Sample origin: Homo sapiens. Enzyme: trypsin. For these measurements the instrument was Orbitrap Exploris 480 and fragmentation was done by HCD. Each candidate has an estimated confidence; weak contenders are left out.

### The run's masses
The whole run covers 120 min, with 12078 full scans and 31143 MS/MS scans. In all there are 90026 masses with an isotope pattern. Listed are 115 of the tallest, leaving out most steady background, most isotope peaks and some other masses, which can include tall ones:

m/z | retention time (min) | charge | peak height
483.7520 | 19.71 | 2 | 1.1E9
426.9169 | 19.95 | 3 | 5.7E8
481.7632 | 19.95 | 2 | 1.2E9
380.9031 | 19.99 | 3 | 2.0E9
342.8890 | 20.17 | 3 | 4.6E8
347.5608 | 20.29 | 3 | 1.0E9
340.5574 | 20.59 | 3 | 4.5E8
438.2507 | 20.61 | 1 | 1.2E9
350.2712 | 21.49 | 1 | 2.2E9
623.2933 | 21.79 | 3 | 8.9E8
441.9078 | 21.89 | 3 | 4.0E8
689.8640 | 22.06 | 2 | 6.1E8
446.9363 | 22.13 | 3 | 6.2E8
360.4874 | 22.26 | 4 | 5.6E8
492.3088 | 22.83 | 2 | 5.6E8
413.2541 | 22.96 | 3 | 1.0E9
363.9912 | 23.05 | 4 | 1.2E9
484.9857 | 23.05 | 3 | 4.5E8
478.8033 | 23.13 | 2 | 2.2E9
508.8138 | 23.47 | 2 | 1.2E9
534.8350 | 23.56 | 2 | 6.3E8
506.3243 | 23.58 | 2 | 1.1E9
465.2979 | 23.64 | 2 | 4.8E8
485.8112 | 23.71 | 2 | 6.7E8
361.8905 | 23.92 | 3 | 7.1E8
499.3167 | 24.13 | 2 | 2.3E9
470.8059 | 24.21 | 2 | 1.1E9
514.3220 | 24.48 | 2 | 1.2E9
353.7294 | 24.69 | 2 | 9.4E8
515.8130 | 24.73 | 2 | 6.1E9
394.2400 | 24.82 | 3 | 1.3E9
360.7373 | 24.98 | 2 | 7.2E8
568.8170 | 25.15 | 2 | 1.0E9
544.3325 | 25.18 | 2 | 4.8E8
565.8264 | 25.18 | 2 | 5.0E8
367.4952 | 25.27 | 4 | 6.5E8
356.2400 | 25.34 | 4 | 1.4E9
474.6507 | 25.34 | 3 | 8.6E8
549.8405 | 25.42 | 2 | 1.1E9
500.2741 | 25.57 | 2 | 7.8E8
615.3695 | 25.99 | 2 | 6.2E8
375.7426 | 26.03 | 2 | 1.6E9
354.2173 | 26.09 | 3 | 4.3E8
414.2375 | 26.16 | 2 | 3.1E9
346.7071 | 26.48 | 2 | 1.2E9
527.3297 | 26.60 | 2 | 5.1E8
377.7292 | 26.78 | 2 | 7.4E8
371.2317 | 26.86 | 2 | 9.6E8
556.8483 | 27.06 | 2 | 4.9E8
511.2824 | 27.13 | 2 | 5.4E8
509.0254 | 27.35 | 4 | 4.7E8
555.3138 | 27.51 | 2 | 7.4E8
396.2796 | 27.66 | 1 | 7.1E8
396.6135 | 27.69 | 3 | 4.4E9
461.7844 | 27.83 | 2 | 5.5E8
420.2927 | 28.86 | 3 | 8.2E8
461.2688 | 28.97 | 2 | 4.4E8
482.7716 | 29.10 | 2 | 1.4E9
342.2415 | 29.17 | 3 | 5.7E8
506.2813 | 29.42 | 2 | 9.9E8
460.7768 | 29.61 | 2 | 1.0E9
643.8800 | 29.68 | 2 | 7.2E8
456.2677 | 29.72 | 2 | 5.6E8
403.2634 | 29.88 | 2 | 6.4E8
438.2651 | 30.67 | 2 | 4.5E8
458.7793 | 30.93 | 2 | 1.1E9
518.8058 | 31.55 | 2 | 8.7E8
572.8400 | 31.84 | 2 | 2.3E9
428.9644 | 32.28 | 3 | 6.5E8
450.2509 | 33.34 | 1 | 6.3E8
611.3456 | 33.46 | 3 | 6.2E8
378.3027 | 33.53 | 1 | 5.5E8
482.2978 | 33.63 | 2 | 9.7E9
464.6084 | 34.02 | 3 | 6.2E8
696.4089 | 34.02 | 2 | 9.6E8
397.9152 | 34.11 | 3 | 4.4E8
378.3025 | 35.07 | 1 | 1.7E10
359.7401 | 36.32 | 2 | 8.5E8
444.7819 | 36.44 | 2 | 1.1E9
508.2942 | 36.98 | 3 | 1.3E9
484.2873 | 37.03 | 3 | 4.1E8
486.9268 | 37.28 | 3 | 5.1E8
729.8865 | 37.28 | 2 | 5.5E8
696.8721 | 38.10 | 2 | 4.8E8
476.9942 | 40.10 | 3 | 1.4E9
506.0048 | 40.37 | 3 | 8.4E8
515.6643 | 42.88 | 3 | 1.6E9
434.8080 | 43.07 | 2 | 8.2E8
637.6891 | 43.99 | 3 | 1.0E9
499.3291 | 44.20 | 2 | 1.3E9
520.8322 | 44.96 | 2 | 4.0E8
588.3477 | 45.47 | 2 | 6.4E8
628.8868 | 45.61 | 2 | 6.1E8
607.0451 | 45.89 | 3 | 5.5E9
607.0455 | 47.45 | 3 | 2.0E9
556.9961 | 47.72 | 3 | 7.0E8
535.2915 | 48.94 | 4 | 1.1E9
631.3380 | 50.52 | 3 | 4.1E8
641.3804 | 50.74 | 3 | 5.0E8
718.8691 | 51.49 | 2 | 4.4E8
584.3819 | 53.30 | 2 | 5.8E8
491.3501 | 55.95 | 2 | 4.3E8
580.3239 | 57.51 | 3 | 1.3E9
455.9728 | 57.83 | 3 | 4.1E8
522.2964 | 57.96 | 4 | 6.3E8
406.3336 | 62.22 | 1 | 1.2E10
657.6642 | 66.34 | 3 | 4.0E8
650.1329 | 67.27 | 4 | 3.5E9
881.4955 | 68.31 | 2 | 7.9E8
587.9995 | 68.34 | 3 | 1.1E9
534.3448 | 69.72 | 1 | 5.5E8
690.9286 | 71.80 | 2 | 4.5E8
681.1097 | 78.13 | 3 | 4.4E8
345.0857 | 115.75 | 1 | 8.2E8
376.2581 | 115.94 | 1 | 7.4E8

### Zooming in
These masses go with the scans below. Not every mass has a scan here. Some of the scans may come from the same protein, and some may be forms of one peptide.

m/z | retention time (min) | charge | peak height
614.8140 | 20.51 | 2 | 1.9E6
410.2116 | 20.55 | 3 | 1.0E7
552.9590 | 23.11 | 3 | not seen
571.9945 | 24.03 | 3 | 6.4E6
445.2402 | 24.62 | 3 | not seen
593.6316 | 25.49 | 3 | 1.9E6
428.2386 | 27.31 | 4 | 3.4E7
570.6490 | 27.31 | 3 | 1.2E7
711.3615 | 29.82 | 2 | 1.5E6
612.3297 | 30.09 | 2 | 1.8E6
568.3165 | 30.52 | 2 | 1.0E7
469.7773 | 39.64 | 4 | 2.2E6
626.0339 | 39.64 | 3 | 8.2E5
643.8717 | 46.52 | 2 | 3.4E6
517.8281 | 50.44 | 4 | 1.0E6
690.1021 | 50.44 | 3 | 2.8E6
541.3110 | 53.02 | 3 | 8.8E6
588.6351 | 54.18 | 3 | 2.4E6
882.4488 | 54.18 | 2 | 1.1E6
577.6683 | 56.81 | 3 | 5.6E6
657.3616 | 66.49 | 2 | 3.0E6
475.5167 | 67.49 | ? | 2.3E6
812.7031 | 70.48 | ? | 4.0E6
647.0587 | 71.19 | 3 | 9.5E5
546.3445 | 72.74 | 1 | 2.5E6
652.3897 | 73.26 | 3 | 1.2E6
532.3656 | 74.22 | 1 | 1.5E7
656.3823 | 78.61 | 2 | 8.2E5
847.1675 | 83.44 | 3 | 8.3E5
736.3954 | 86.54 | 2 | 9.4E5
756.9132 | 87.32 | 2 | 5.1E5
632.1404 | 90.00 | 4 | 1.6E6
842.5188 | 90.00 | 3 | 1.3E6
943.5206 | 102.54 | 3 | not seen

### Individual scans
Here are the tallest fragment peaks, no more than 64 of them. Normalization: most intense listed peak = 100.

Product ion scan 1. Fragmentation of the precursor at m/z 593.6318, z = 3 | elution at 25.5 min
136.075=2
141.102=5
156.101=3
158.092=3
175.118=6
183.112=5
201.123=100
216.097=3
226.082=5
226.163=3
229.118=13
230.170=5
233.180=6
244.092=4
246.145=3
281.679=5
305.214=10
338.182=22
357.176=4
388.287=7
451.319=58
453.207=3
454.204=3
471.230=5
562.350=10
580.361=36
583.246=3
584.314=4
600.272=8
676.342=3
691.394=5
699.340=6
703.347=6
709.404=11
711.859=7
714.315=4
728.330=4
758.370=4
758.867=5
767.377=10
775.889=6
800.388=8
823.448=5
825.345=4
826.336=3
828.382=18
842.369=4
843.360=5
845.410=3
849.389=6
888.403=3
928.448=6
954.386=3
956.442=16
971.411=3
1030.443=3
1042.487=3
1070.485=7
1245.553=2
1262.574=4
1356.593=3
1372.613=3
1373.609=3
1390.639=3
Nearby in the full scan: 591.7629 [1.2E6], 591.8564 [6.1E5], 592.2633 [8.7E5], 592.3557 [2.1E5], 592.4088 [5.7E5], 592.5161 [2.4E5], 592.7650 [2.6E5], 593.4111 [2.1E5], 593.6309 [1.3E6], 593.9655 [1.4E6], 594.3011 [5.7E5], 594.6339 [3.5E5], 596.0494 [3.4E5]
Putative IDs:
1. DLQARDEQNEEK(tmtpro) (prob. 0.99)
Fragment ions: [(201.123, "a2"), (216.097, "internal NE-CO"), (226.082, "internal NE-H2O"), (226.163, "y1(2+)"), (229.118, "b2"), (244.092, "internal NE"), (281.679, "y2-H2O(2+)"), (305.214, "whole tag"), (357.176, "b3"), (451.319, "y1"), (471.230, "internal QARD"), (562.350, "y2-H2O"), (580.361, "y2"), (584.314, "b5"), (600.272, "b10(2+)"), (676.342, "y8(2+)"), (691.394, "y3-H2O"), (699.340, "b6"), (703.347, "y9-NH3(2+)"), (709.404, "y3"), (711.859, "y9(2+)"), (767.377, "y10-NH3(2+)"), (775.889, "y10(2+)"), (800.388, "a7"), (823.448, "y4"), (828.382, "b7"), (928.448, "a8"), (956.442, "b8"), (1042.487, "a9"), (1070.485, "b9")]

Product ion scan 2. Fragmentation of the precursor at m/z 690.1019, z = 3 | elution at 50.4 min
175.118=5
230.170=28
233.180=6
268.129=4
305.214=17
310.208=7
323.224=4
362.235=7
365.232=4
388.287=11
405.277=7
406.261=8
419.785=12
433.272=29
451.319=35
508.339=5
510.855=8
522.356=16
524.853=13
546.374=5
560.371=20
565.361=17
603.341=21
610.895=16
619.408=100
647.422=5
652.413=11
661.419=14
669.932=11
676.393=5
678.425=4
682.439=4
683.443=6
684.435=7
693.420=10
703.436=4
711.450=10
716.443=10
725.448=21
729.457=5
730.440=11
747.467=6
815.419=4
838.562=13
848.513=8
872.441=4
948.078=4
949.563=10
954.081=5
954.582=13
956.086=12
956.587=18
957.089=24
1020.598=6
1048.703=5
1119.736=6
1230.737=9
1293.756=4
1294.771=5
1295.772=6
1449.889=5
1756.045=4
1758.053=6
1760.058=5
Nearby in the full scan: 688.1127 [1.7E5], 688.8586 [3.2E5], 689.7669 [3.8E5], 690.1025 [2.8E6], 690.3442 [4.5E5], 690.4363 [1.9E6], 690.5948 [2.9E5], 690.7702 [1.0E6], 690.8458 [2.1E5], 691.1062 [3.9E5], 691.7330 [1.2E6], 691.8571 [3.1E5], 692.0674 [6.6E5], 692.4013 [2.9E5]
Putative IDs:
1. (tmtpro)-TK(tmtpro)PLATTQPAK(tmtpro) (prob. 0.99)
Fragment ions: [(305.214, "whole tag"), (310.208, "y3(2+)"), (406.261, "b1"), (419.785, "b2(2+)"), (451.319, "y1"), (522.356, "y2"), (524.853, "b4(2+)"), (560.371, "b5(2+)"), (610.895, "b6(2+)"), (619.408, "y3"), (652.413, "b7-H2O(2+)"), (661.419, "b7(2+)"), (716.443, "b8-H2O(2+)"), (725.448, "b8(2+)"), (729.457, "y4-H2O"), (730.440, "y4-NH3"), (747.467, "y4"), (838.562, "b2"), (848.513, "y5"), (949.563, "y6"), (1020.598, "y7"), (1048.703, "b4"), (1119.736, "b5"), (1230.737, "y9"), (1449.889, "b8")]

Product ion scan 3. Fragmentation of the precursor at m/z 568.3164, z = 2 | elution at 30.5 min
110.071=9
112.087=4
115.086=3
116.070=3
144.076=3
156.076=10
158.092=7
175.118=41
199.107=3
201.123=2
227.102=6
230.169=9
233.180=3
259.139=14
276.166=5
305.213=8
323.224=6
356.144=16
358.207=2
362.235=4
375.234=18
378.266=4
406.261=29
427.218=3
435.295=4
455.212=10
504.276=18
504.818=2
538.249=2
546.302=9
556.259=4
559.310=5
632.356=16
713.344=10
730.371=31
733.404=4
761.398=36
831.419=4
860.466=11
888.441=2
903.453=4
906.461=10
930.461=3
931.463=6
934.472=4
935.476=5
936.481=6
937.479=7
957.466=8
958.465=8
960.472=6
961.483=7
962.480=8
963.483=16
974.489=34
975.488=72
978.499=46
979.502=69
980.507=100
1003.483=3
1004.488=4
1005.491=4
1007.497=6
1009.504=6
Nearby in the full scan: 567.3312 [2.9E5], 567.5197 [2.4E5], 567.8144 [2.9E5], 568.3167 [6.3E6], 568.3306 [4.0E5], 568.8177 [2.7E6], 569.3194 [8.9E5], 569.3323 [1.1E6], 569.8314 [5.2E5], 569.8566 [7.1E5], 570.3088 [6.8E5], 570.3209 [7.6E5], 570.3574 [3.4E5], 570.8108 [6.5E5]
Putative IDs:
1. (tmtpro)-TPEEVTR (prob. 0.98)
Fragment ions: [(112.087, "imm(R-NH3)"), (158.092, "y1-NH3"), (175.118, "y1"), (259.139, "y2-NH3"), (276.166, "y2"), (305.213, "whole tag"), (356.144, "internal PEE"), (358.207, "y3-NH3"), (375.234, "y3"), (378.266, "a1"), (406.261, "b1"), (455.212, "internal PEEV"), (504.276, "y4"), (556.259, "internal PEEVT"), (559.310, "prec-H2O(2+)"), (632.356, "b3"), (713.344, "y6-NH3"), (730.371, "y6"), (733.404, "a4"), (761.398, "b4"), (860.466, "b5")]

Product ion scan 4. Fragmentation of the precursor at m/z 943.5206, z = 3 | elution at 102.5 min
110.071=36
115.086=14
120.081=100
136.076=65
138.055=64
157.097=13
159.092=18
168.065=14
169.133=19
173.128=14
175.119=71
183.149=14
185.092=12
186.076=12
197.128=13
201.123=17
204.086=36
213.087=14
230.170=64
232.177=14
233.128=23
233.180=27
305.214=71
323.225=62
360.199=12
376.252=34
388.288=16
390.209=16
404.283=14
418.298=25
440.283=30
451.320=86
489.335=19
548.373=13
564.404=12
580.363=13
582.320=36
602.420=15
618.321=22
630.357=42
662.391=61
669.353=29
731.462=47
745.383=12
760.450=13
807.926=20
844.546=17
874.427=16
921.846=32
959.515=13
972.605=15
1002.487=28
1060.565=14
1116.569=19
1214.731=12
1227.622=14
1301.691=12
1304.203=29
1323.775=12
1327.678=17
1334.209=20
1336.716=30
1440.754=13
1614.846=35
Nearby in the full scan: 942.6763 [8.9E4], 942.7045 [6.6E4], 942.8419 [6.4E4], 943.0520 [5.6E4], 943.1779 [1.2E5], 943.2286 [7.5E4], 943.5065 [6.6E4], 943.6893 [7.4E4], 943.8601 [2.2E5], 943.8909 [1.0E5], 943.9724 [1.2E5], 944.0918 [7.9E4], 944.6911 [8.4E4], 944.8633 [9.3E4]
Putative IDs:
1. (tmtpro)-AK(tmtpro)SLEADLM(ox)QLQEDLAAAER via the M+2 peak (prob. 0.80)
2. none of these (prob. 0.20)
Fragment ions: [(175.119, "y1"), (305.214, "whole tag"), (376.252, "b1"), (630.357, "y6"), (662.391, "b7(2+)"), (745.383, "y7"), (874.427, "y8"), (1002.487, "y9"), (1323.775, "b7")]

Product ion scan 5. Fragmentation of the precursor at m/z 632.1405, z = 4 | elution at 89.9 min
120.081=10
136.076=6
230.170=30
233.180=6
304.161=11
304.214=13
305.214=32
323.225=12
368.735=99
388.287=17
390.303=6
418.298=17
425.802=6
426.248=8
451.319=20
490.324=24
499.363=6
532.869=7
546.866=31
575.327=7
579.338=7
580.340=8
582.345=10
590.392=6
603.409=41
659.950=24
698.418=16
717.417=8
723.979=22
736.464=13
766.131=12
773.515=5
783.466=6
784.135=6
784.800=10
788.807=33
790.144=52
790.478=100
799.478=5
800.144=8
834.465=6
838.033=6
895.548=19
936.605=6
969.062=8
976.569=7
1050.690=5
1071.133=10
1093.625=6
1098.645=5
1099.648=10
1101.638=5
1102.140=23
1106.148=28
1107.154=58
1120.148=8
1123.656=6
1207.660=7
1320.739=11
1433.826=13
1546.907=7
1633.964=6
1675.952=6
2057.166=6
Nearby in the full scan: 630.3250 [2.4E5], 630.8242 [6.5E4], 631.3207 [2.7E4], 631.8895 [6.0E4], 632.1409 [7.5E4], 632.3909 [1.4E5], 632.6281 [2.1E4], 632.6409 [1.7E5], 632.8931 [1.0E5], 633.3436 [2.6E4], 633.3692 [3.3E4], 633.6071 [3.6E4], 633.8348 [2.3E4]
Putative IDs:
1. (tmtpro)-LK(tmtpro)EILLQVEDERK(tmtpro) (prob. 0.99)
Fragment ions: [(304.214, "y2(2+)"), (305.214, "whole tag"), (368.735, "y3(2+)"), (390.303, "a1"), (418.298, "b1"), (425.802, "b2(2+)"), (426.248, "y4(2+)"), (451.319, "y1"), (490.324, "b3(2+)"), (546.866, "b4(2+)"), (590.392, "y2-NH3"), (603.409, "b5(2+)"), (659.950, "b6(2+)"), (717.417, "y9(2+)"), (723.979, "b7(2+)"), (736.464, "y3"), (773.515, "b8(2+)"), (834.465, "y4-NH3"), (838.033, "b9(2+)"), (895.548, "b10(2+)"), (1207.660, "y7"), (1320.739, "y8"), (1433.826, "y9"), (1546.907, "y10"), (1675.952, "y11")]

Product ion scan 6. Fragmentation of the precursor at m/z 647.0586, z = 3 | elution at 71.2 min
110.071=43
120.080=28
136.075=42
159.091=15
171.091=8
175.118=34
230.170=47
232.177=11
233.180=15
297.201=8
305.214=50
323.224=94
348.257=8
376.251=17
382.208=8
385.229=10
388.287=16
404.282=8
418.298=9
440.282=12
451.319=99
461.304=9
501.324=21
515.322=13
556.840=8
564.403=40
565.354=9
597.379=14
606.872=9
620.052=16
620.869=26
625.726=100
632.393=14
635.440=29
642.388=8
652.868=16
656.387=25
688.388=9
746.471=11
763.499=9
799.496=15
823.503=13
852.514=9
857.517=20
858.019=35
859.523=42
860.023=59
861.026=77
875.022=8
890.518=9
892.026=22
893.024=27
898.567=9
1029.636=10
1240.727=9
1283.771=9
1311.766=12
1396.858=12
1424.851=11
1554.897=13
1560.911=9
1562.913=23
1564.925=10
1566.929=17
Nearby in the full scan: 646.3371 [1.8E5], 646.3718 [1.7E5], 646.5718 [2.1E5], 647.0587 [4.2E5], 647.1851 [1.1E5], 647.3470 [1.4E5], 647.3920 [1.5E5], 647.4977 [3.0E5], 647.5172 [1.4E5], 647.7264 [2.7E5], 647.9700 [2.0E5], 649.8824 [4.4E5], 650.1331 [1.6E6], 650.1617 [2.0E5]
Putative IDs:
1. (tmtpro)-LRLEVNM(ox)QALK(tmtpro) (prob. 0.99)
Fragment ions: [(305.214, "whole tag"), (418.298, "b1"), (451.319, "y1"), (515.322, "b6(2+)"), (564.403, "y2"), (625.726, "prec-CH4SO(3+)"), (635.440, "y3"), (652.868, "b8(2+)"), (688.388, "b9(2+)"), (746.471, "y4-NH3"), (763.499, "y4"), (799.496, "b4-NH3"), (898.567, "b5-NH3"), (1029.636, "b6"), (1240.727, "b8-CH4SO"), (1311.766, "b9-CH4SO"), (1424.851, "b10-CH4SO")]

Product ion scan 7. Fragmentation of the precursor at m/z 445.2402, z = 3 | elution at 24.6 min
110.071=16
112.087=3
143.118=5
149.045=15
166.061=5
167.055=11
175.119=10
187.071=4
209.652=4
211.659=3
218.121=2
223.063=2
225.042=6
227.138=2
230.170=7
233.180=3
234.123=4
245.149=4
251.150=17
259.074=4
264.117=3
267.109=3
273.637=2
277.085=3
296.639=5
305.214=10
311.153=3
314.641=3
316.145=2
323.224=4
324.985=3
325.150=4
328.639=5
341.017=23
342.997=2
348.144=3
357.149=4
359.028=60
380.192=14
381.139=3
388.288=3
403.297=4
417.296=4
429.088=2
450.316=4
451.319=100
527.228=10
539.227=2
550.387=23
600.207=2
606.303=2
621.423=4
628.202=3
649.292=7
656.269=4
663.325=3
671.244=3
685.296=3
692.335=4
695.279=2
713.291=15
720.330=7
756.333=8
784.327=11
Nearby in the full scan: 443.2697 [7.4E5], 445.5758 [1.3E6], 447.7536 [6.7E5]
Putative IDs:
1. LHEM(ox)EGAVK(tmtpro) (prob. 0.99)
Fragment ions: [(110.071, "imm(H)"), (187.071, "internal EG"), (251.150, "b2"), (259.074, "internal EM(ox)-H2O"), (264.117, "b4(2+)"), (267.109, "internal HE"), (277.085, "internal EM(ox)"), (305.214, "whole tag"), (328.639, "b5(2+)"), (348.144, "b6-H2O(2+)"), (357.149, "b6(2+)"), (380.192, "b3"), (451.319, "y1"), (527.228, "b4"), (550.387, "y2"), (621.423, "y3"), (649.292, "b6-CH4SO"), (656.269, "b5"), (685.296, "a6"), (695.279, "b6-H2O"), (713.291, "b6"), (720.330, "b7-CH4SO"), (756.333, "a7"), (784.327, "b7")]

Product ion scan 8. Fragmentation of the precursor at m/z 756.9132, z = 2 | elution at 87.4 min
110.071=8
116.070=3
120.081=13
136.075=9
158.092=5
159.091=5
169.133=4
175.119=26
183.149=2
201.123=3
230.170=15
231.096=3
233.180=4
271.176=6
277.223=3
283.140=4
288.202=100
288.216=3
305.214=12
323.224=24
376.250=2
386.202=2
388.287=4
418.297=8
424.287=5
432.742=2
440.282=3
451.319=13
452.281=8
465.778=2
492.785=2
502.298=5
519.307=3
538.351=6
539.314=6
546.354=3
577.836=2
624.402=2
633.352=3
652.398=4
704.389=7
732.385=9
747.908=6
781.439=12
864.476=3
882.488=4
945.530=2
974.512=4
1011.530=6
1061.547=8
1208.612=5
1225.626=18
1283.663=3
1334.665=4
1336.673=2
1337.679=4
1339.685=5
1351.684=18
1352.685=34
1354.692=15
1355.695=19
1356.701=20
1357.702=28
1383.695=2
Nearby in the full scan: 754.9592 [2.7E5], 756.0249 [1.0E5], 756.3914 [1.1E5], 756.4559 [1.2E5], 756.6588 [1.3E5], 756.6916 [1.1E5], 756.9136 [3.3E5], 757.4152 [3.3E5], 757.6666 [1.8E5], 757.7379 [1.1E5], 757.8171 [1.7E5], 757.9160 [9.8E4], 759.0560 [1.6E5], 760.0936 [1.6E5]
Putative IDs:
1. (tmtpro)-FSLETEVDLR (prob. 0.99)
Fragment ions: [(120.081, "imm(F)"), (158.092, "y1-NH3"), (175.119, "y1"), (201.123, "internal SL"), (231.096, "internal ET"), (271.176, "y2-NH3"), (288.202, "y2"), (305.214, "whole tag"), (386.202, "y3-NH3"), (424.287, "a1"), (452.281, "b1"), (502.298, "y4"), (539.314, "b2"), (624.402, "a3"), (652.398, "b3"), (732.385, "y6"), (747.908, "prec-H2O(2+)"), (781.439, "b4"), (864.476, "b5-H2O"), (882.488, "b5"), (974.512, "y8"), (1011.530, "b6"), (1061.547, "y9"), (1225.626, "b8")]

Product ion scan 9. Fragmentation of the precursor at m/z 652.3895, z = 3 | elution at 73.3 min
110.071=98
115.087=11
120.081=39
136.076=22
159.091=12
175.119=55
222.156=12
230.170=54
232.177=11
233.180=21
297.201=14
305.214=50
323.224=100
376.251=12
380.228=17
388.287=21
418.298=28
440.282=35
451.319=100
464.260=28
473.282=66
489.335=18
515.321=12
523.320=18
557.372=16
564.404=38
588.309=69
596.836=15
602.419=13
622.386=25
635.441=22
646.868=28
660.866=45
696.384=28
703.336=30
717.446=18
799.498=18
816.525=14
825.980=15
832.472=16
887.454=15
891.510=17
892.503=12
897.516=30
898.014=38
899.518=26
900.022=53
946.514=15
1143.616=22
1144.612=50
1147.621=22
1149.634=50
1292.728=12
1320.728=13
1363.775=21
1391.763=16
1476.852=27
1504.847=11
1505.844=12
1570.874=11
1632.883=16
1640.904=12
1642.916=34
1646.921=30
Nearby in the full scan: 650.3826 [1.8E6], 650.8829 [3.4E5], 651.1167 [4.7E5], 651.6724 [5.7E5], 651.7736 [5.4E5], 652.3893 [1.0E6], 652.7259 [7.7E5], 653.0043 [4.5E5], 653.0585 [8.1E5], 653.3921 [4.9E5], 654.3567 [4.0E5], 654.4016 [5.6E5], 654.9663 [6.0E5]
Compared with scan 6, the neutral mass is about 15.99 Da heavier. Shared peaks include that scan's b1, b6(2+), y1, y2 and y3. Shifted by that mass, divided by the ion's charge: that scan's b8(2+) to 660.866, b9(2+) to 696.384.
Putative IDs:
1. (tmtpro)-LRLEVNM(diox)QALK(tmtpro) (prob. 0.90)
Fragment ions: [(305.214, "whole tag"), (418.298, "b1"), (451.319, "y1"), (515.321, "b6(2+)"), (557.372, "b2-NH3"), (564.404, "y2"), (596.836, "b7(2+)"), (635.441, "y3"), (660.866, "b8(2+)"), (696.384, "b9(2+)"), (799.498, "b4-NH3"), (816.525, "b4"), (1292.728, "a8"), (1320.728, "b8"), (1363.775, "a9"), (1391.763, "b9"), (1476.852, "a10"), (1504.847, "b10"), (1505.844, "b10 13C")]

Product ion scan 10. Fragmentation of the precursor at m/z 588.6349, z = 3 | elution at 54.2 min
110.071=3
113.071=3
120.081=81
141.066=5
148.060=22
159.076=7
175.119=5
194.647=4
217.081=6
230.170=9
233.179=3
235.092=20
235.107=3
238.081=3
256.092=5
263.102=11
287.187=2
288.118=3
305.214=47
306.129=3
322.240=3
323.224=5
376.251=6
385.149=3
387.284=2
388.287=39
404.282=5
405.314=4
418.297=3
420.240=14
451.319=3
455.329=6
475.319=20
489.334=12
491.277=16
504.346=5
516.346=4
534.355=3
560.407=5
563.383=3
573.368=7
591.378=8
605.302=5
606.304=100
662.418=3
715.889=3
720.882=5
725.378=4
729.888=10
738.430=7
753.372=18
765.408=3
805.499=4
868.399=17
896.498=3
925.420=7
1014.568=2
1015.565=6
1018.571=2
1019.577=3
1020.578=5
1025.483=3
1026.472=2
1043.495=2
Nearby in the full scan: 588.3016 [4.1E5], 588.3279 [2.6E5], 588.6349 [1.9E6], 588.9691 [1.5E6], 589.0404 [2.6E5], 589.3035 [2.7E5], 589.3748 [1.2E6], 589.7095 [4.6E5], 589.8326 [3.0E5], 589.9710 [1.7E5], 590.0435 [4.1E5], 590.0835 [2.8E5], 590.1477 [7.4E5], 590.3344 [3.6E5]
Putative IDs:
1. (tmtpro)-DADFN(deam)GTK(tmtpro)ASE (prob. 0.99)
Fragment ions: [(120.081, "imm(F)"), (141.066, "internal GT-H2O"), (148.060, "y1"), (159.076, "internal GT"), (217.081, "y2-H2O"), (235.092, "y2"), (235.107, "internal DF-CO"), (263.102, "internal DF"), (288.118, "y3-H2O"), (305.214, "whole tag"), (306.129, "y3"), (420.240, "b1"), (491.277, "b2"), (504.346, "internal K(tmtpro)A"), (516.346, "internal TK(tmtpro)-H2O"), (534.355, "internal TK(tmtpro)"), (573.368, "internal GTK(tmtpro)-H2O"), (591.378, "internal GTK(tmtpro)"), (606.304, "b3"), (662.418, "internal GTK(tmtpro)A"), (720.882, "b8-H2O(2+)"), (725.378, "a4"), (729.888, "b8(2+)"), (738.430, "y4"), (753.372, "b4"), (765.408, "b9(2+)"), (868.399, "b5"), (896.498, "y6"), (925.420, "b6"), (1026.472, "b7")]

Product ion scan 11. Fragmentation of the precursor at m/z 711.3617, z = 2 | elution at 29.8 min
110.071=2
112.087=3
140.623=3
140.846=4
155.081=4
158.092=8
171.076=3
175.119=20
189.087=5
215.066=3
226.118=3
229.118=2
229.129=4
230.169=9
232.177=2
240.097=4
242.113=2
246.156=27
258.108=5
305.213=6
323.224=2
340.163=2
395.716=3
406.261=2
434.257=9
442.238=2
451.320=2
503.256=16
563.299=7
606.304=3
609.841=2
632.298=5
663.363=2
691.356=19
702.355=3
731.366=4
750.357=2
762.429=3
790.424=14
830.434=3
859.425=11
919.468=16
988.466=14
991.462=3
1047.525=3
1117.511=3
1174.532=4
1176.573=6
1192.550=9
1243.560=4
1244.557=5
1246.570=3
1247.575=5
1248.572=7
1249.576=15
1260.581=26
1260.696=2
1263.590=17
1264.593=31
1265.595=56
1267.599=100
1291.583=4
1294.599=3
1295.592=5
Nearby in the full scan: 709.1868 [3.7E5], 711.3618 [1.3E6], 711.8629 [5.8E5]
Putative IDs:
1. (tmtpro)-EEQVEQEAR (prob. 0.99)
Fragment ions: [(112.087, "imm(R-NH3)"), (158.092, "y1-NH3"), (175.119, "y1"), (229.129, "y2-NH3"), (246.156, "y2"), (305.213, "whole tag"), (406.261, "a1"), (434.257, "b1"), (503.256, "y4"), (563.299, "b2"), (632.298, "y5"), (663.363, "a3"), (691.356, "b3"), (702.355, "prec-H2O(2+)"), (731.366, "y6"), (762.429, "a4"), (790.424, "b4"), (859.425, "y7"), (919.468, "b5"), (988.466, "y8"), (1047.525, "b6"), (1176.573, "b7")]

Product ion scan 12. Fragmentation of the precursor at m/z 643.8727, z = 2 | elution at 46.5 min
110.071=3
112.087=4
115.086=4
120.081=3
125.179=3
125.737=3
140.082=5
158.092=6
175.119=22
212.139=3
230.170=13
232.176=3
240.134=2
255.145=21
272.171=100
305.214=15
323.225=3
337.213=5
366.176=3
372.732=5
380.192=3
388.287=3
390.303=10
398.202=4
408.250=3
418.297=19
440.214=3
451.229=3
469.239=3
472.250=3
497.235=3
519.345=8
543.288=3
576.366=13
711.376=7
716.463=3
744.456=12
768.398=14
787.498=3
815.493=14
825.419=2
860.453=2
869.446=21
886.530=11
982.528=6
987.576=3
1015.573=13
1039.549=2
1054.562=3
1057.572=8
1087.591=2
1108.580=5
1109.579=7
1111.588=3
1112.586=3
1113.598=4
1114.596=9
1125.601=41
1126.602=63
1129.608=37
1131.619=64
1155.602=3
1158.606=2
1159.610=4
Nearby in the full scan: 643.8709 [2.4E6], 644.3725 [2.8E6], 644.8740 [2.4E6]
Putative IDs:
1. (tmtpro)-LTGPAAAEPR (prob. 0.99)
Fragment ions: [(112.087, "imm(R-NH3)"), (158.092, "y1-NH3"), (175.119, "y1"), (240.134, "internal PAA"), (255.145, "y2-NH3"), (272.171, "y2"), (305.214, "whole tag"), (390.303, "a1"), (418.297, "b1"), (440.214, "internal PAAAE"), (472.250, "y4"), (519.345, "b2"), (543.288, "y5"), (576.366, "b3"), (711.376, "y7"), (716.463, "a5"), (744.456, "b5"), (768.398, "y8"), (787.498, "a6"), (815.493, "b6"), (869.446, "y9"), (886.530, "b7"), (987.576, "a8"), (1015.573, "b8")]

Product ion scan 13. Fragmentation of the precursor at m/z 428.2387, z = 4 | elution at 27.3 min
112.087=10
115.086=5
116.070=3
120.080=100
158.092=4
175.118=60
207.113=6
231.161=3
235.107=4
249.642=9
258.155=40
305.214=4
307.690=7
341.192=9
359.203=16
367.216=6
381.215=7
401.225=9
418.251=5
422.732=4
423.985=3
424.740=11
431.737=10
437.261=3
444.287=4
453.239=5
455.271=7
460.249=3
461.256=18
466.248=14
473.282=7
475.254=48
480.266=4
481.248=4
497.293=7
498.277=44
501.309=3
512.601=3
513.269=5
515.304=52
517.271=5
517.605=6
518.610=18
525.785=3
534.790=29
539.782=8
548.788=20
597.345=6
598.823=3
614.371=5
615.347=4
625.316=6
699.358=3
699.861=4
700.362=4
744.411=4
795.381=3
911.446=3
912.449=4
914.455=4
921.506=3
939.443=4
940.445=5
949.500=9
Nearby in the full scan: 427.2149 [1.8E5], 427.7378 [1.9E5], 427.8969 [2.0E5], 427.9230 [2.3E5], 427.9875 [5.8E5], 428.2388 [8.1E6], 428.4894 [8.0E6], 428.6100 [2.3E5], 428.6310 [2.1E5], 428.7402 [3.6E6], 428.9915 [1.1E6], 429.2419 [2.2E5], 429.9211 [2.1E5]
Putative IDs:
1. (tmtpro)-RGNETSFVPSRR (prob. 0.99)
Fragment ions: [(112.087, "imm(R-NH3)"), (120.080, "imm(F)"), (158.092, "y1-NH3"), (175.118, "y1"), (207.113, "internal SF-CO"), (231.161, "b1(2+)"), (235.107, "internal SF"), (249.642, "y4-NH3(2+)"), (258.155, "y4(2+)"), (305.214, "whole tag"), (307.690, "y5(2+)"), (341.192, "internal PSR"), (381.215, "b4(2+)"), (401.225, "y3-NH3"), (418.251, "y3"), (422.732, "b5-H2O(2+)"), (423.985, "prec-NH3(4+)"), (424.740, "y7(2+)"), (431.737, "b5(2+)"), (466.248, "b6-H2O(2+)"), (475.254, "b6(2+)"), (497.293, "y4-H2O"), (498.277, "y4-NH3"), (501.309, "b2-NH3"), (515.304, "y4"), (539.782, "y9(2+)"), (548.788, "b7(2+)"), (597.345, "y5-NH3"), (614.371, "y5"), (615.347, "b3-NH3"), (625.316, "y11(2+)"), (921.506, "a6"), (949.500, "b6")]

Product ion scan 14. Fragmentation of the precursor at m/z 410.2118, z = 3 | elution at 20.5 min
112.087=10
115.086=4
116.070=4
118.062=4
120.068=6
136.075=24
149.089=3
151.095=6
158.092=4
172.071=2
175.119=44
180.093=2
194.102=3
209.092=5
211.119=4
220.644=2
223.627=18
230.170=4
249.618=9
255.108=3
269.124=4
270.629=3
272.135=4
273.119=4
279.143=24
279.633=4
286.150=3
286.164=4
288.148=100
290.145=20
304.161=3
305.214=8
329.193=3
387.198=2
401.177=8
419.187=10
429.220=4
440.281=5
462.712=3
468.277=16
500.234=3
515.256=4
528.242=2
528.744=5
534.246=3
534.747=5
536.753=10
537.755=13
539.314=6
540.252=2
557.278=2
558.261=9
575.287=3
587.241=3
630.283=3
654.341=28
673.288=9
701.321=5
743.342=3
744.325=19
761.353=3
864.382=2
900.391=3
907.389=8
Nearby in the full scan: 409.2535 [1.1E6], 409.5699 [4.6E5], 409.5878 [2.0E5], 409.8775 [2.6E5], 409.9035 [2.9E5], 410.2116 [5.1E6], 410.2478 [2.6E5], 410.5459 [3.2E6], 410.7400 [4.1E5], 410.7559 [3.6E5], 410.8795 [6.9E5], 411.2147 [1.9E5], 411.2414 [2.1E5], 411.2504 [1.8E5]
Putative IDs:
1. (tmtpro)-YADERDR (prob. 0.99)
Fragment ions: [(112.087, "imm(R-NH3)"), (136.075, "imm(Y)"), (158.092, "y1-NH3"), (175.119, "y1"), (223.627, "y3(2+)"), (272.135, "y2-H2O"), (273.119, "y2-NH3"), (279.143, "y4-H2O(2+)"), (279.633, "y4-NH3(2+)"), (286.150, "internal ER"), (288.148, "y4(2+)"), (290.145, "y2"), (305.214, "whole tag"), (401.177, "internal DER"), (429.220, "y3-NH3"), (440.281, "a1"), (468.277, "b1"), (539.314, "b2"), (557.278, "y4-H2O"), (558.261, "y4-NH3"), (575.287, "y4"), (654.341, "b3"), (673.288, "y5-NH3"), (743.342, "y6-H2O"), (744.325, "y6-NH3"), (761.353, "y6")]

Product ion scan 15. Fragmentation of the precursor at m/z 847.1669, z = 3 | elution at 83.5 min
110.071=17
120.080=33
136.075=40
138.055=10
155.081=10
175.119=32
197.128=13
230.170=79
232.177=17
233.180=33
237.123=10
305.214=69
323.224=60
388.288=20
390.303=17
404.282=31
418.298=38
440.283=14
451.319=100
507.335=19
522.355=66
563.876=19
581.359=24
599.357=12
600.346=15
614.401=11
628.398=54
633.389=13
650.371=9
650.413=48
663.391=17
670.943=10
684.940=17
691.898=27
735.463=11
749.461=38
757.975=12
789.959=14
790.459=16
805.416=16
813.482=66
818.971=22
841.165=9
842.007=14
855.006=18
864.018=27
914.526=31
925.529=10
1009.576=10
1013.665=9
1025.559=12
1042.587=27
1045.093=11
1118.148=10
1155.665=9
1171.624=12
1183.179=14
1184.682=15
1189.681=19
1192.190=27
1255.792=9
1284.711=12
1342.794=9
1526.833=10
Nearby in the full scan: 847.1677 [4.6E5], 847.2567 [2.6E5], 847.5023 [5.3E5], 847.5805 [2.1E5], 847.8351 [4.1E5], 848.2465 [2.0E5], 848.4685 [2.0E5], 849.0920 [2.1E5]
Putative IDs:
1. (tmtpro)-LYK(tmtpro)LELEQTYQAK(tmtpro) (prob. 0.99)
Fragment ions: [(136.075, "imm(Y)"), (305.214, "whole tag"), (390.303, "a1"), (418.298, "b1"), (451.319, "y1"), (507.335, "b3(2+)"), (522.355, "y2"), (563.876, "b4(2+)"), (581.359, "b2"), (628.398, "b5(2+)"), (633.389, "y3-NH3"), (650.413, "y3"), (684.940, "b6(2+)"), (749.461, "b7(2+)"), (813.482, "y4"), (841.165, "prec-H2O(3+)"), (855.006, "b9-H2O(2+)"), (864.018, "b9(2+)"), (914.526, "y5"), (1009.576, "b11(2+)"), (1013.665, "b3"), (1025.559, "y6-NH3"), (1042.587, "y6"), (1045.093, "b12(2+)"), (1171.624, "y7"), (1255.792, "b5"), (1284.711, "y8"), (1526.833, "y10")]

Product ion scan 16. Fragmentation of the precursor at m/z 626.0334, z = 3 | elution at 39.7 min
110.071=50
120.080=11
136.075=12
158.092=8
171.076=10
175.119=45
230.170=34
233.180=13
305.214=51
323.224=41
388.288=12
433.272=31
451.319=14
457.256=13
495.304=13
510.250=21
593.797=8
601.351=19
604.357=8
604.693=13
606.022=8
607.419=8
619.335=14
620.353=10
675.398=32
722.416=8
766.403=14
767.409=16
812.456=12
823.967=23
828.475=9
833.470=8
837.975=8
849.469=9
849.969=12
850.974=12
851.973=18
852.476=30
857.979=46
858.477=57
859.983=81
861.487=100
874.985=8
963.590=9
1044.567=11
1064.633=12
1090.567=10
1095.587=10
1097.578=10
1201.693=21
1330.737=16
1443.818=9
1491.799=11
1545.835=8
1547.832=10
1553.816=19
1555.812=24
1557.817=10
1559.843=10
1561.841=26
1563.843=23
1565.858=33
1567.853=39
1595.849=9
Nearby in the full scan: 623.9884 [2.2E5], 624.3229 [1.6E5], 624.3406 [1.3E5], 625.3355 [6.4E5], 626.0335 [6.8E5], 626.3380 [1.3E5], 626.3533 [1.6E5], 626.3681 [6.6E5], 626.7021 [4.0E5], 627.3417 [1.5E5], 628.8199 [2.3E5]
Putative IDs:
1. (tmtpro)-QIEHTLNEK(tmtpro)R (prob. 0.99)
Fragment ions: [(110.071, "imm(H)"), (158.092, "y1-NH3"), (175.119, "y1"), (305.214, "whole tag"), (433.272, "b1"), (457.256, "b5(2+)"), (601.351, "y7(2+)"), (607.419, "y2"), (620.353, "prec-NH3(3+)"), (675.398, "b3"), (722.416, "y9(2+)"), (812.456, "b4"), (963.590, "y5"), (1064.633, "y6"), (1201.693, "y7"), (1330.737, "y8"), (1443.818, "y9")]

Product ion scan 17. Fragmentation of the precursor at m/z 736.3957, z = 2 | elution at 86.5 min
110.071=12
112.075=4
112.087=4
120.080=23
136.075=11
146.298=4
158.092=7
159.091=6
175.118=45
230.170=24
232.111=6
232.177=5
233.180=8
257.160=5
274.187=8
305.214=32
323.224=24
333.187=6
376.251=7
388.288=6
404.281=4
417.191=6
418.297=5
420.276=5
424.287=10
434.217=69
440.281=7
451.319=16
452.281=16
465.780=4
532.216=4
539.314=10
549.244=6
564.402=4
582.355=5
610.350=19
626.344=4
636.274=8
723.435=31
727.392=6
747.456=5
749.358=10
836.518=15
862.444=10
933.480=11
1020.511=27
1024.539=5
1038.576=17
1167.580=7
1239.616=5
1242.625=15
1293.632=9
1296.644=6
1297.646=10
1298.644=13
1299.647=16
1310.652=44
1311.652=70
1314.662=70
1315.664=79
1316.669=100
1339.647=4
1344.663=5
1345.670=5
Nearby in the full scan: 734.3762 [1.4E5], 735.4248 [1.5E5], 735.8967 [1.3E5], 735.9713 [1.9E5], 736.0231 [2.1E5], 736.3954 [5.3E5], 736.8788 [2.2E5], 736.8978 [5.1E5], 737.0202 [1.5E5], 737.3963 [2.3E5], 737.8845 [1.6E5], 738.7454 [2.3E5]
Putative IDs:
1. (tmtpro)-FSALLSDC(cam)VR (prob. 0.99)
Fragment ions: [(112.087, "imm(R-NH3)"), (120.080, "imm(F)"), (158.092, "y1-NH3"), (175.118, "y1"), (257.160, "y2-NH3"), (274.187, "y2"), (305.214, "whole tag"), (417.191, "y3-NH3"), (424.287, "a1"), (434.217, "y3"), (452.281, "b1"), (532.216, "y4-NH3"), (539.314, "b2"), (549.244, "y4"), (582.355, "a3"), (610.350, "b3"), (636.274, "y5"), (723.435, "b4"), (727.392, "prec-H2O(2+)"), (749.358, "y6"), (836.518, "b5"), (862.444, "y7"), (933.480, "y8"), (1020.511, "y9"), (1038.576, "b7")]

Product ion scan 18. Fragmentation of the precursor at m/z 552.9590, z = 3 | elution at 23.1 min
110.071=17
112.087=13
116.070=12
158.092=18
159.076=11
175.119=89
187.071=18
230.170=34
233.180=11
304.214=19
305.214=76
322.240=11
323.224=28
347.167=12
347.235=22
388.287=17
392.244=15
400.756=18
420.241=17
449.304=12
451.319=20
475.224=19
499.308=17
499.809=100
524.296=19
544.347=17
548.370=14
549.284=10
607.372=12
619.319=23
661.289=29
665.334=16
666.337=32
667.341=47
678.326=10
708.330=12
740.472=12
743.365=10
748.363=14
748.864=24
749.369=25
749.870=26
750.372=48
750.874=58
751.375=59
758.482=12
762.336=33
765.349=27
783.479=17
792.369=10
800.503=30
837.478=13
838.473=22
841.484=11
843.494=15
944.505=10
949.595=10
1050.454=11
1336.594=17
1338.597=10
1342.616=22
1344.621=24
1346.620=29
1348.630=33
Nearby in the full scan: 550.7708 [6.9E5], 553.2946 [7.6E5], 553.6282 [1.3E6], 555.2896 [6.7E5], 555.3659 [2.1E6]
Putative IDs:
1. (tmtpro)-DEQ(deam)NEEK(tmtpro)R (prob. 0.95)
2. (tmtpro)-DEQN(deam)EEK(tmtpro)R (prob. 0.05)
Fragment ions, assuming the first: [(112.087, "imm(R-NH3)"), (158.092, "y1-NH3"), (175.119, "y1"), (304.214, "y2(2+)"), (305.214, "whole tag"), (392.244, "a1"), (420.241, "b1"), (549.284, "b2"), (619.319, "y7(2+)"), (678.326, "b3"), (792.369, "b4"), (1050.454, "b6")]

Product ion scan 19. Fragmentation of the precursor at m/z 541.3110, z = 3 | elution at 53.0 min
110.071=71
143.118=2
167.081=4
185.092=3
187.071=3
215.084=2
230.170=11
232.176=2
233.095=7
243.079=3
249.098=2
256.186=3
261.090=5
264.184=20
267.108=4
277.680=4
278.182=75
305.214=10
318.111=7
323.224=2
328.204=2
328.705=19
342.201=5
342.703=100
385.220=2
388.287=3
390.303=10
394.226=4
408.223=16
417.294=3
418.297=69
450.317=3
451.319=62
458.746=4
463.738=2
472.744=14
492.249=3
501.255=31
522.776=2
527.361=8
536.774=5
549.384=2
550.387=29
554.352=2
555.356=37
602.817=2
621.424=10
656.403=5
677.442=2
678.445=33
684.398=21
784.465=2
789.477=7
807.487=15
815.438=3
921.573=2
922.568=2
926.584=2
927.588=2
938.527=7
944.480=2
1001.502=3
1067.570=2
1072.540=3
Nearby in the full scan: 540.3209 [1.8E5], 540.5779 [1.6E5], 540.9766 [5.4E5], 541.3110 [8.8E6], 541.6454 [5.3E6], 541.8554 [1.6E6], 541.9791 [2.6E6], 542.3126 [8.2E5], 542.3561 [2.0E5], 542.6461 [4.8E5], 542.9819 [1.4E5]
Against scan 7, the neutral mass is about 288.21 Da heavier. The peaks in common include that scan's y1, y2 and y3. Moved by the same mass, divided by the ion's charge: that scan's b4 to 815.438, b4(2+) to 408.223, b5 to 944.480, b5(2+) to 472.744, b6 to 1001.502.
Putative IDs:
1. (tmtpro)-LHEMEGAVK(tmtpro) (prob. 0.99)
Fragment ions: [(110.071, "imm(H)"), (187.071, "internal EG"), (233.095, "internal EM-CO"), (243.079, "internal EM-H2O"), (249.098, "internal HE-H2O"), (261.090, "internal EM"), (267.108, "internal HE"), (278.182, "b2(2+)"), (305.214, "whole tag"), (318.111, "internal MEG"), (342.703, "b3(2+)"), (390.303, "a1"), (408.223, "b4(2+)"), (418.297, "b1"), (451.319, "y1"), (463.738, "b5-H2O(2+)"), (472.744, "b5(2+)"), (492.249, "b6-H2O(2+)"), (501.255, "b6(2+)"), (527.361, "a2"), (536.774, "b7(2+)"), (550.387, "y2"), (555.356, "b2"), (602.817, "y8(2+)"), (621.424, "y3"), (656.403, "a3"), (678.445, "y4"), (684.398, "b3"), (789.477, "y5-H2O"), (807.487, "y5"), (815.438, "b4"), (938.527, "y6"), (944.480, "b5"), (1001.502, "b6"), (1067.570, "y7"), (1072.540, "b7")]

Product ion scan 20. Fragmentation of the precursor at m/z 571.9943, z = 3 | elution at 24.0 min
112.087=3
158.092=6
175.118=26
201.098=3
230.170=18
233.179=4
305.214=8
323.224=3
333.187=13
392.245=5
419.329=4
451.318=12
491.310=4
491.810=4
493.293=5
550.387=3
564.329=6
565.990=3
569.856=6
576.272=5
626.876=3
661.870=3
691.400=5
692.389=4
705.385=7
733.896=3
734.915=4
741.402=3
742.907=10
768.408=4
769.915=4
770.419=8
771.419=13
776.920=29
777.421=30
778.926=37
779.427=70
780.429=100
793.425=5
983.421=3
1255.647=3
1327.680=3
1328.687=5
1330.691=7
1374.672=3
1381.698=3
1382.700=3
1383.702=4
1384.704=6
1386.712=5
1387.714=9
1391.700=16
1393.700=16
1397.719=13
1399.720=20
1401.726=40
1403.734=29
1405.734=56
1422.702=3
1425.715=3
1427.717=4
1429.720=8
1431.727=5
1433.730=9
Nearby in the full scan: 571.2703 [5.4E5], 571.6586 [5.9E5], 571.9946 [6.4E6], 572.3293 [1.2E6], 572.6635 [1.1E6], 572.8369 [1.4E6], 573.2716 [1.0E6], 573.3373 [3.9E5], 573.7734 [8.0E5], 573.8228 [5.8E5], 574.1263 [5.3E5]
Putative IDs: not identified

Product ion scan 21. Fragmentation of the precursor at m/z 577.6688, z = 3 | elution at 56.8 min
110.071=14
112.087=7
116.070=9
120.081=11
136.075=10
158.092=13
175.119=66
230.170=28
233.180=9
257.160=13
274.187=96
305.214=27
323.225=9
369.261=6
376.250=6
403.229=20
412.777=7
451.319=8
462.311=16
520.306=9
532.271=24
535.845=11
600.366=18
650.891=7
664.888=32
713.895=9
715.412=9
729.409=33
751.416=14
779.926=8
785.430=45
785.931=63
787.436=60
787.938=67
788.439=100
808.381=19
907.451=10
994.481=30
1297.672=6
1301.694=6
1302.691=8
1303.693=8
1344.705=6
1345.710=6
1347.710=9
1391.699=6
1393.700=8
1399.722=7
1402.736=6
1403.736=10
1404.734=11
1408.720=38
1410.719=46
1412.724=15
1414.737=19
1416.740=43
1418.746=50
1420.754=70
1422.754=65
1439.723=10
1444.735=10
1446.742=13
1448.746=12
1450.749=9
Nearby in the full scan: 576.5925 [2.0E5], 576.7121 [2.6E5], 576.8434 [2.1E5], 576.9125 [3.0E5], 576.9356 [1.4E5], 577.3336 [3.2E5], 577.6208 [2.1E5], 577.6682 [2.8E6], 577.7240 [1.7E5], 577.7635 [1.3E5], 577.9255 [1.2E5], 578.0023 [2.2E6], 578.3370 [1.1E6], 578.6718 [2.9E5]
Putative IDs:
1. (tmtpro)-K(tmtpro)SVFEEEVR (prob. 0.99)
Fragment ions: [(112.087, "imm(R-NH3)"), (120.081, "imm(F)"), (158.092, "y1-NH3"), (175.119, "y1"), (257.160, "y2-NH3"), (274.187, "y2"), (305.214, "whole tag"), (369.261, "b1(2+)"), (403.229, "y3"), (412.777, "b2(2+)"), (462.311, "b3(2+)"), (532.271, "y4"), (535.845, "b4(2+)"), (600.366, "b5(2+)"), (664.888, "b6(2+)"), (729.409, "b7(2+)"), (808.381, "y6"), (907.451, "y7"), (994.481, "y8")]

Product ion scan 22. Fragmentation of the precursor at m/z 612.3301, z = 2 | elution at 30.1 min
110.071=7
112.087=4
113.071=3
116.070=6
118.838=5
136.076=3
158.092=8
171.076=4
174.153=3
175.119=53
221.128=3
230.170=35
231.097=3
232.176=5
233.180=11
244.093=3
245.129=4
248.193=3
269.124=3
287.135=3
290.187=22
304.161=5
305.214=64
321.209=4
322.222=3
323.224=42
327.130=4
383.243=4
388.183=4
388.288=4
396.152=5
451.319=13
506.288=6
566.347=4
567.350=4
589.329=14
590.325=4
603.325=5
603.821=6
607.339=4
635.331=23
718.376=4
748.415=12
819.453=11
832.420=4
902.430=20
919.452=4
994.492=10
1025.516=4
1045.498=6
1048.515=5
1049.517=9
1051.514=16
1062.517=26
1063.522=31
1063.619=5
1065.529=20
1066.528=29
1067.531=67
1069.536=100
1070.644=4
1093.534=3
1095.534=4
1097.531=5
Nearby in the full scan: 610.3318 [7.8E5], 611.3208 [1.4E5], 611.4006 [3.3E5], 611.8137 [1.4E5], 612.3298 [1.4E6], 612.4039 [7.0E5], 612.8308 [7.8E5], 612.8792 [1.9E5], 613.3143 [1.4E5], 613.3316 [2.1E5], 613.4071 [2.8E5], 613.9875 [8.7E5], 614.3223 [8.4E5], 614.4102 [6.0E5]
Putative IDs:
1. (tmtpro)-SNELATER (prob. 0.99)
Fragment ions: [(112.087, "imm(R-NH3)"), (158.092, "y1-NH3"), (175.119, "y1"), (287.135, "y2-NH3"), (304.161, "y2"), (305.214, "whole tag"), (388.183, "y3-NH3"), (506.288, "b2"), (589.329, "y5"), (603.325, "prec-H2O(2+)"), (603.821, "prec-NH3(2+)"), (607.339, "a3"), (635.331, "b3"), (718.376, "y6"), (748.415, "b4"), (819.453, "b5"), (832.420, "y7")]

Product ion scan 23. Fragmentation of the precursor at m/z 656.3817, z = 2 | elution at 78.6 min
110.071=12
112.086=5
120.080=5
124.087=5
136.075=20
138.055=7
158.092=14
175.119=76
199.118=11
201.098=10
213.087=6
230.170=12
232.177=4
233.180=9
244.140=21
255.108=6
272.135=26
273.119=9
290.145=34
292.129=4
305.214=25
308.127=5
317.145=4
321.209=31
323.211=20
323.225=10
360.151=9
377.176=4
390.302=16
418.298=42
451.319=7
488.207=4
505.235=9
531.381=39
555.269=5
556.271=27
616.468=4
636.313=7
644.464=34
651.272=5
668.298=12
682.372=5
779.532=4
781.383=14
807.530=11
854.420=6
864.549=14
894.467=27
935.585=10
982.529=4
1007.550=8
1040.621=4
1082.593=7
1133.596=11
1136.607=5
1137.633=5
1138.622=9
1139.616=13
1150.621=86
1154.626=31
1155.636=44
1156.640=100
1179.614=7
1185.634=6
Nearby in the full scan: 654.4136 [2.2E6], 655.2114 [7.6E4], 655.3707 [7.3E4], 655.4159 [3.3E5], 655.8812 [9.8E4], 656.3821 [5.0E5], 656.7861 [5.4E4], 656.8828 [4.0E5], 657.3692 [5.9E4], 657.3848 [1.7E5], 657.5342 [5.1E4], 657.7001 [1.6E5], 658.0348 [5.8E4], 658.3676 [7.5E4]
Putative IDs:
1. (tmtpro)-LLIYGASN(deam)R (prob. 0.99)
Fragment ions: [(112.086, "imm(R-NH3)"), (136.075, "imm(Y)"), (158.092, "y1-NH3"), (175.119, "y1"), (272.135, "y2-H2O"), (273.119, "y2-NH3"), (290.145, "y2"), (292.129, "internal YGA"), (305.214, "whole tag"), (360.151, "y3-NH3"), (377.176, "y3"), (390.302, "a1"), (418.298, "b1"), (488.207, "y5-NH3"), (505.235, "y5"), (531.381, "b2"), (616.468, "a3"), (644.464, "b3"), (651.272, "y6-NH3"), (668.298, "y6"), (779.532, "a4"), (781.383, "y7"), (807.530, "b4"), (864.549, "b5"), (894.467, "y8"), (935.585, "b6")]

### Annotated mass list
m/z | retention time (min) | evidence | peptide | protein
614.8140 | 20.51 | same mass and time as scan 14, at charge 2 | (tmtpro)-YADERDR | MYH11
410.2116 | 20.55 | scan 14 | (tmtpro)-YADERDR | MYH11
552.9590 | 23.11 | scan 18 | (tmtpro)-DEQ(deam)NEEK(tmtpro)R (site uncertain) | MYH11
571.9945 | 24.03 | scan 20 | unassigned | -
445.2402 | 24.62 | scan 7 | LHEM(ox)EGAVK(tmtpro) | MYH11
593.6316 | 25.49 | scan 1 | DLQARDEQNEEK(tmtpro) | MYH11
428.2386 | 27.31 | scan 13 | (tmtpro)-RGNETSFVPSRR | MYH11
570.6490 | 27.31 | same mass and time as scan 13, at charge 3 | (tmtpro)-RGNETSFVPSRR | MYH11
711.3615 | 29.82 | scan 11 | (tmtpro)-EEQVEQEAR | MYH11
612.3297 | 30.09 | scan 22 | (tmtpro)-SNELATER | MYH11
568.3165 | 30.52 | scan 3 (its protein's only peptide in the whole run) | (tmtpro)-TPEEVTR | ARG1 (rests on one peptide)
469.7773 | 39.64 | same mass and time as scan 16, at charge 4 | (tmtpro)-QIEHTLNEK(tmtpro)R | PRKACB (or a close relative)
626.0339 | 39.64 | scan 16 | (tmtpro)-QIEHTLNEK(tmtpro)R | PRKACB (or a close relative)
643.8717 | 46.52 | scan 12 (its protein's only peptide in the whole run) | (tmtpro)-LTGPAAAEPR | ABHD12 (rests on one peptide)
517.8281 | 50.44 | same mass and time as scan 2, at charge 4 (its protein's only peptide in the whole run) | (tmtpro)-TK(tmtpro)PLATTQPAK(tmtpro) | MAP4 (rests on one peptide)
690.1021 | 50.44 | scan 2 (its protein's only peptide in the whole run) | (tmtpro)-TK(tmtpro)PLATTQPAK(tmtpro) | MAP4 (rests on one peptide)
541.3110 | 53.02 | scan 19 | (tmtpro)-LHEMEGAVK(tmtpro) | MYH11
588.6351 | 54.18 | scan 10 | (tmtpro)-DADFN(deam)GTK(tmtpro)ASE | MYH11
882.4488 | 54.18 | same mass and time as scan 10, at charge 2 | (tmtpro)-DADFN(deam)GTK(tmtpro)ASE | MYH11
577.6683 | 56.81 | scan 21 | (tmtpro)-K(tmtpro)SVFEEEVR | LMNB2
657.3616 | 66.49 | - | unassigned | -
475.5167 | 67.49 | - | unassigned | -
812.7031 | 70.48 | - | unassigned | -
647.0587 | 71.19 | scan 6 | (tmtpro)-LRLEVNM(ox)QALK(tmtpro) | MYH11
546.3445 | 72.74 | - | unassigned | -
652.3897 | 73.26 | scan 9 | (tmtpro)-LRLEVNM(diox)QALK(tmtpro) | MYH11
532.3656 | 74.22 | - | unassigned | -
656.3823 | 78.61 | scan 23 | (tmtpro)-LLIYGASN(deam)R | -
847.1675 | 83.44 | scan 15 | (tmtpro)-LYK(tmtpro)LELEQTYQAK(tmtpro) | LMNB2
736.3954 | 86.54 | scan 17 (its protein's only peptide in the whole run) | (tmtpro)-FSALLSDC(cam)VR | NIBAN1 (rests on one peptide)
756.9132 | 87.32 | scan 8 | (tmtpro)-FSLETEVDLR | SERPINE1
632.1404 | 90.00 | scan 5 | (tmtpro)-LK(tmtpro)EILLQVEDERK(tmtpro) | MYH11
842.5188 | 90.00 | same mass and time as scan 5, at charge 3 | (tmtpro)-LK(tmtpro)EILLQVEDERK(tmtpro) | MYH11
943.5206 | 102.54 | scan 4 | (tmtpro)-AK(tmtpro)SLEADLM(ox)QLQEDLAAAER via the M+2 peak (uncertain) | MYH11, if the peptide is right

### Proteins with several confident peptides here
- Scans 1, 5, 6, 7, 9, 10, 11, 13, 14, 18, 19 and 22: 10 peptides of Myosin-11 (MYH11, P35749). These scans cover residues 1467-1473, 1563-1573, 1579-1591, 1770-1777, 1801-1809, 1827-1835, 1851-1863, 1930-1941 and 1962-1972 of its 1972 residues. Scan 4 may belong here too.
- Scans 15 and 21: 2 peptides of Lamin-B2 (LMNB2, Q03252). These scans cover residues 223-231 and 273-285 of its 620 residues.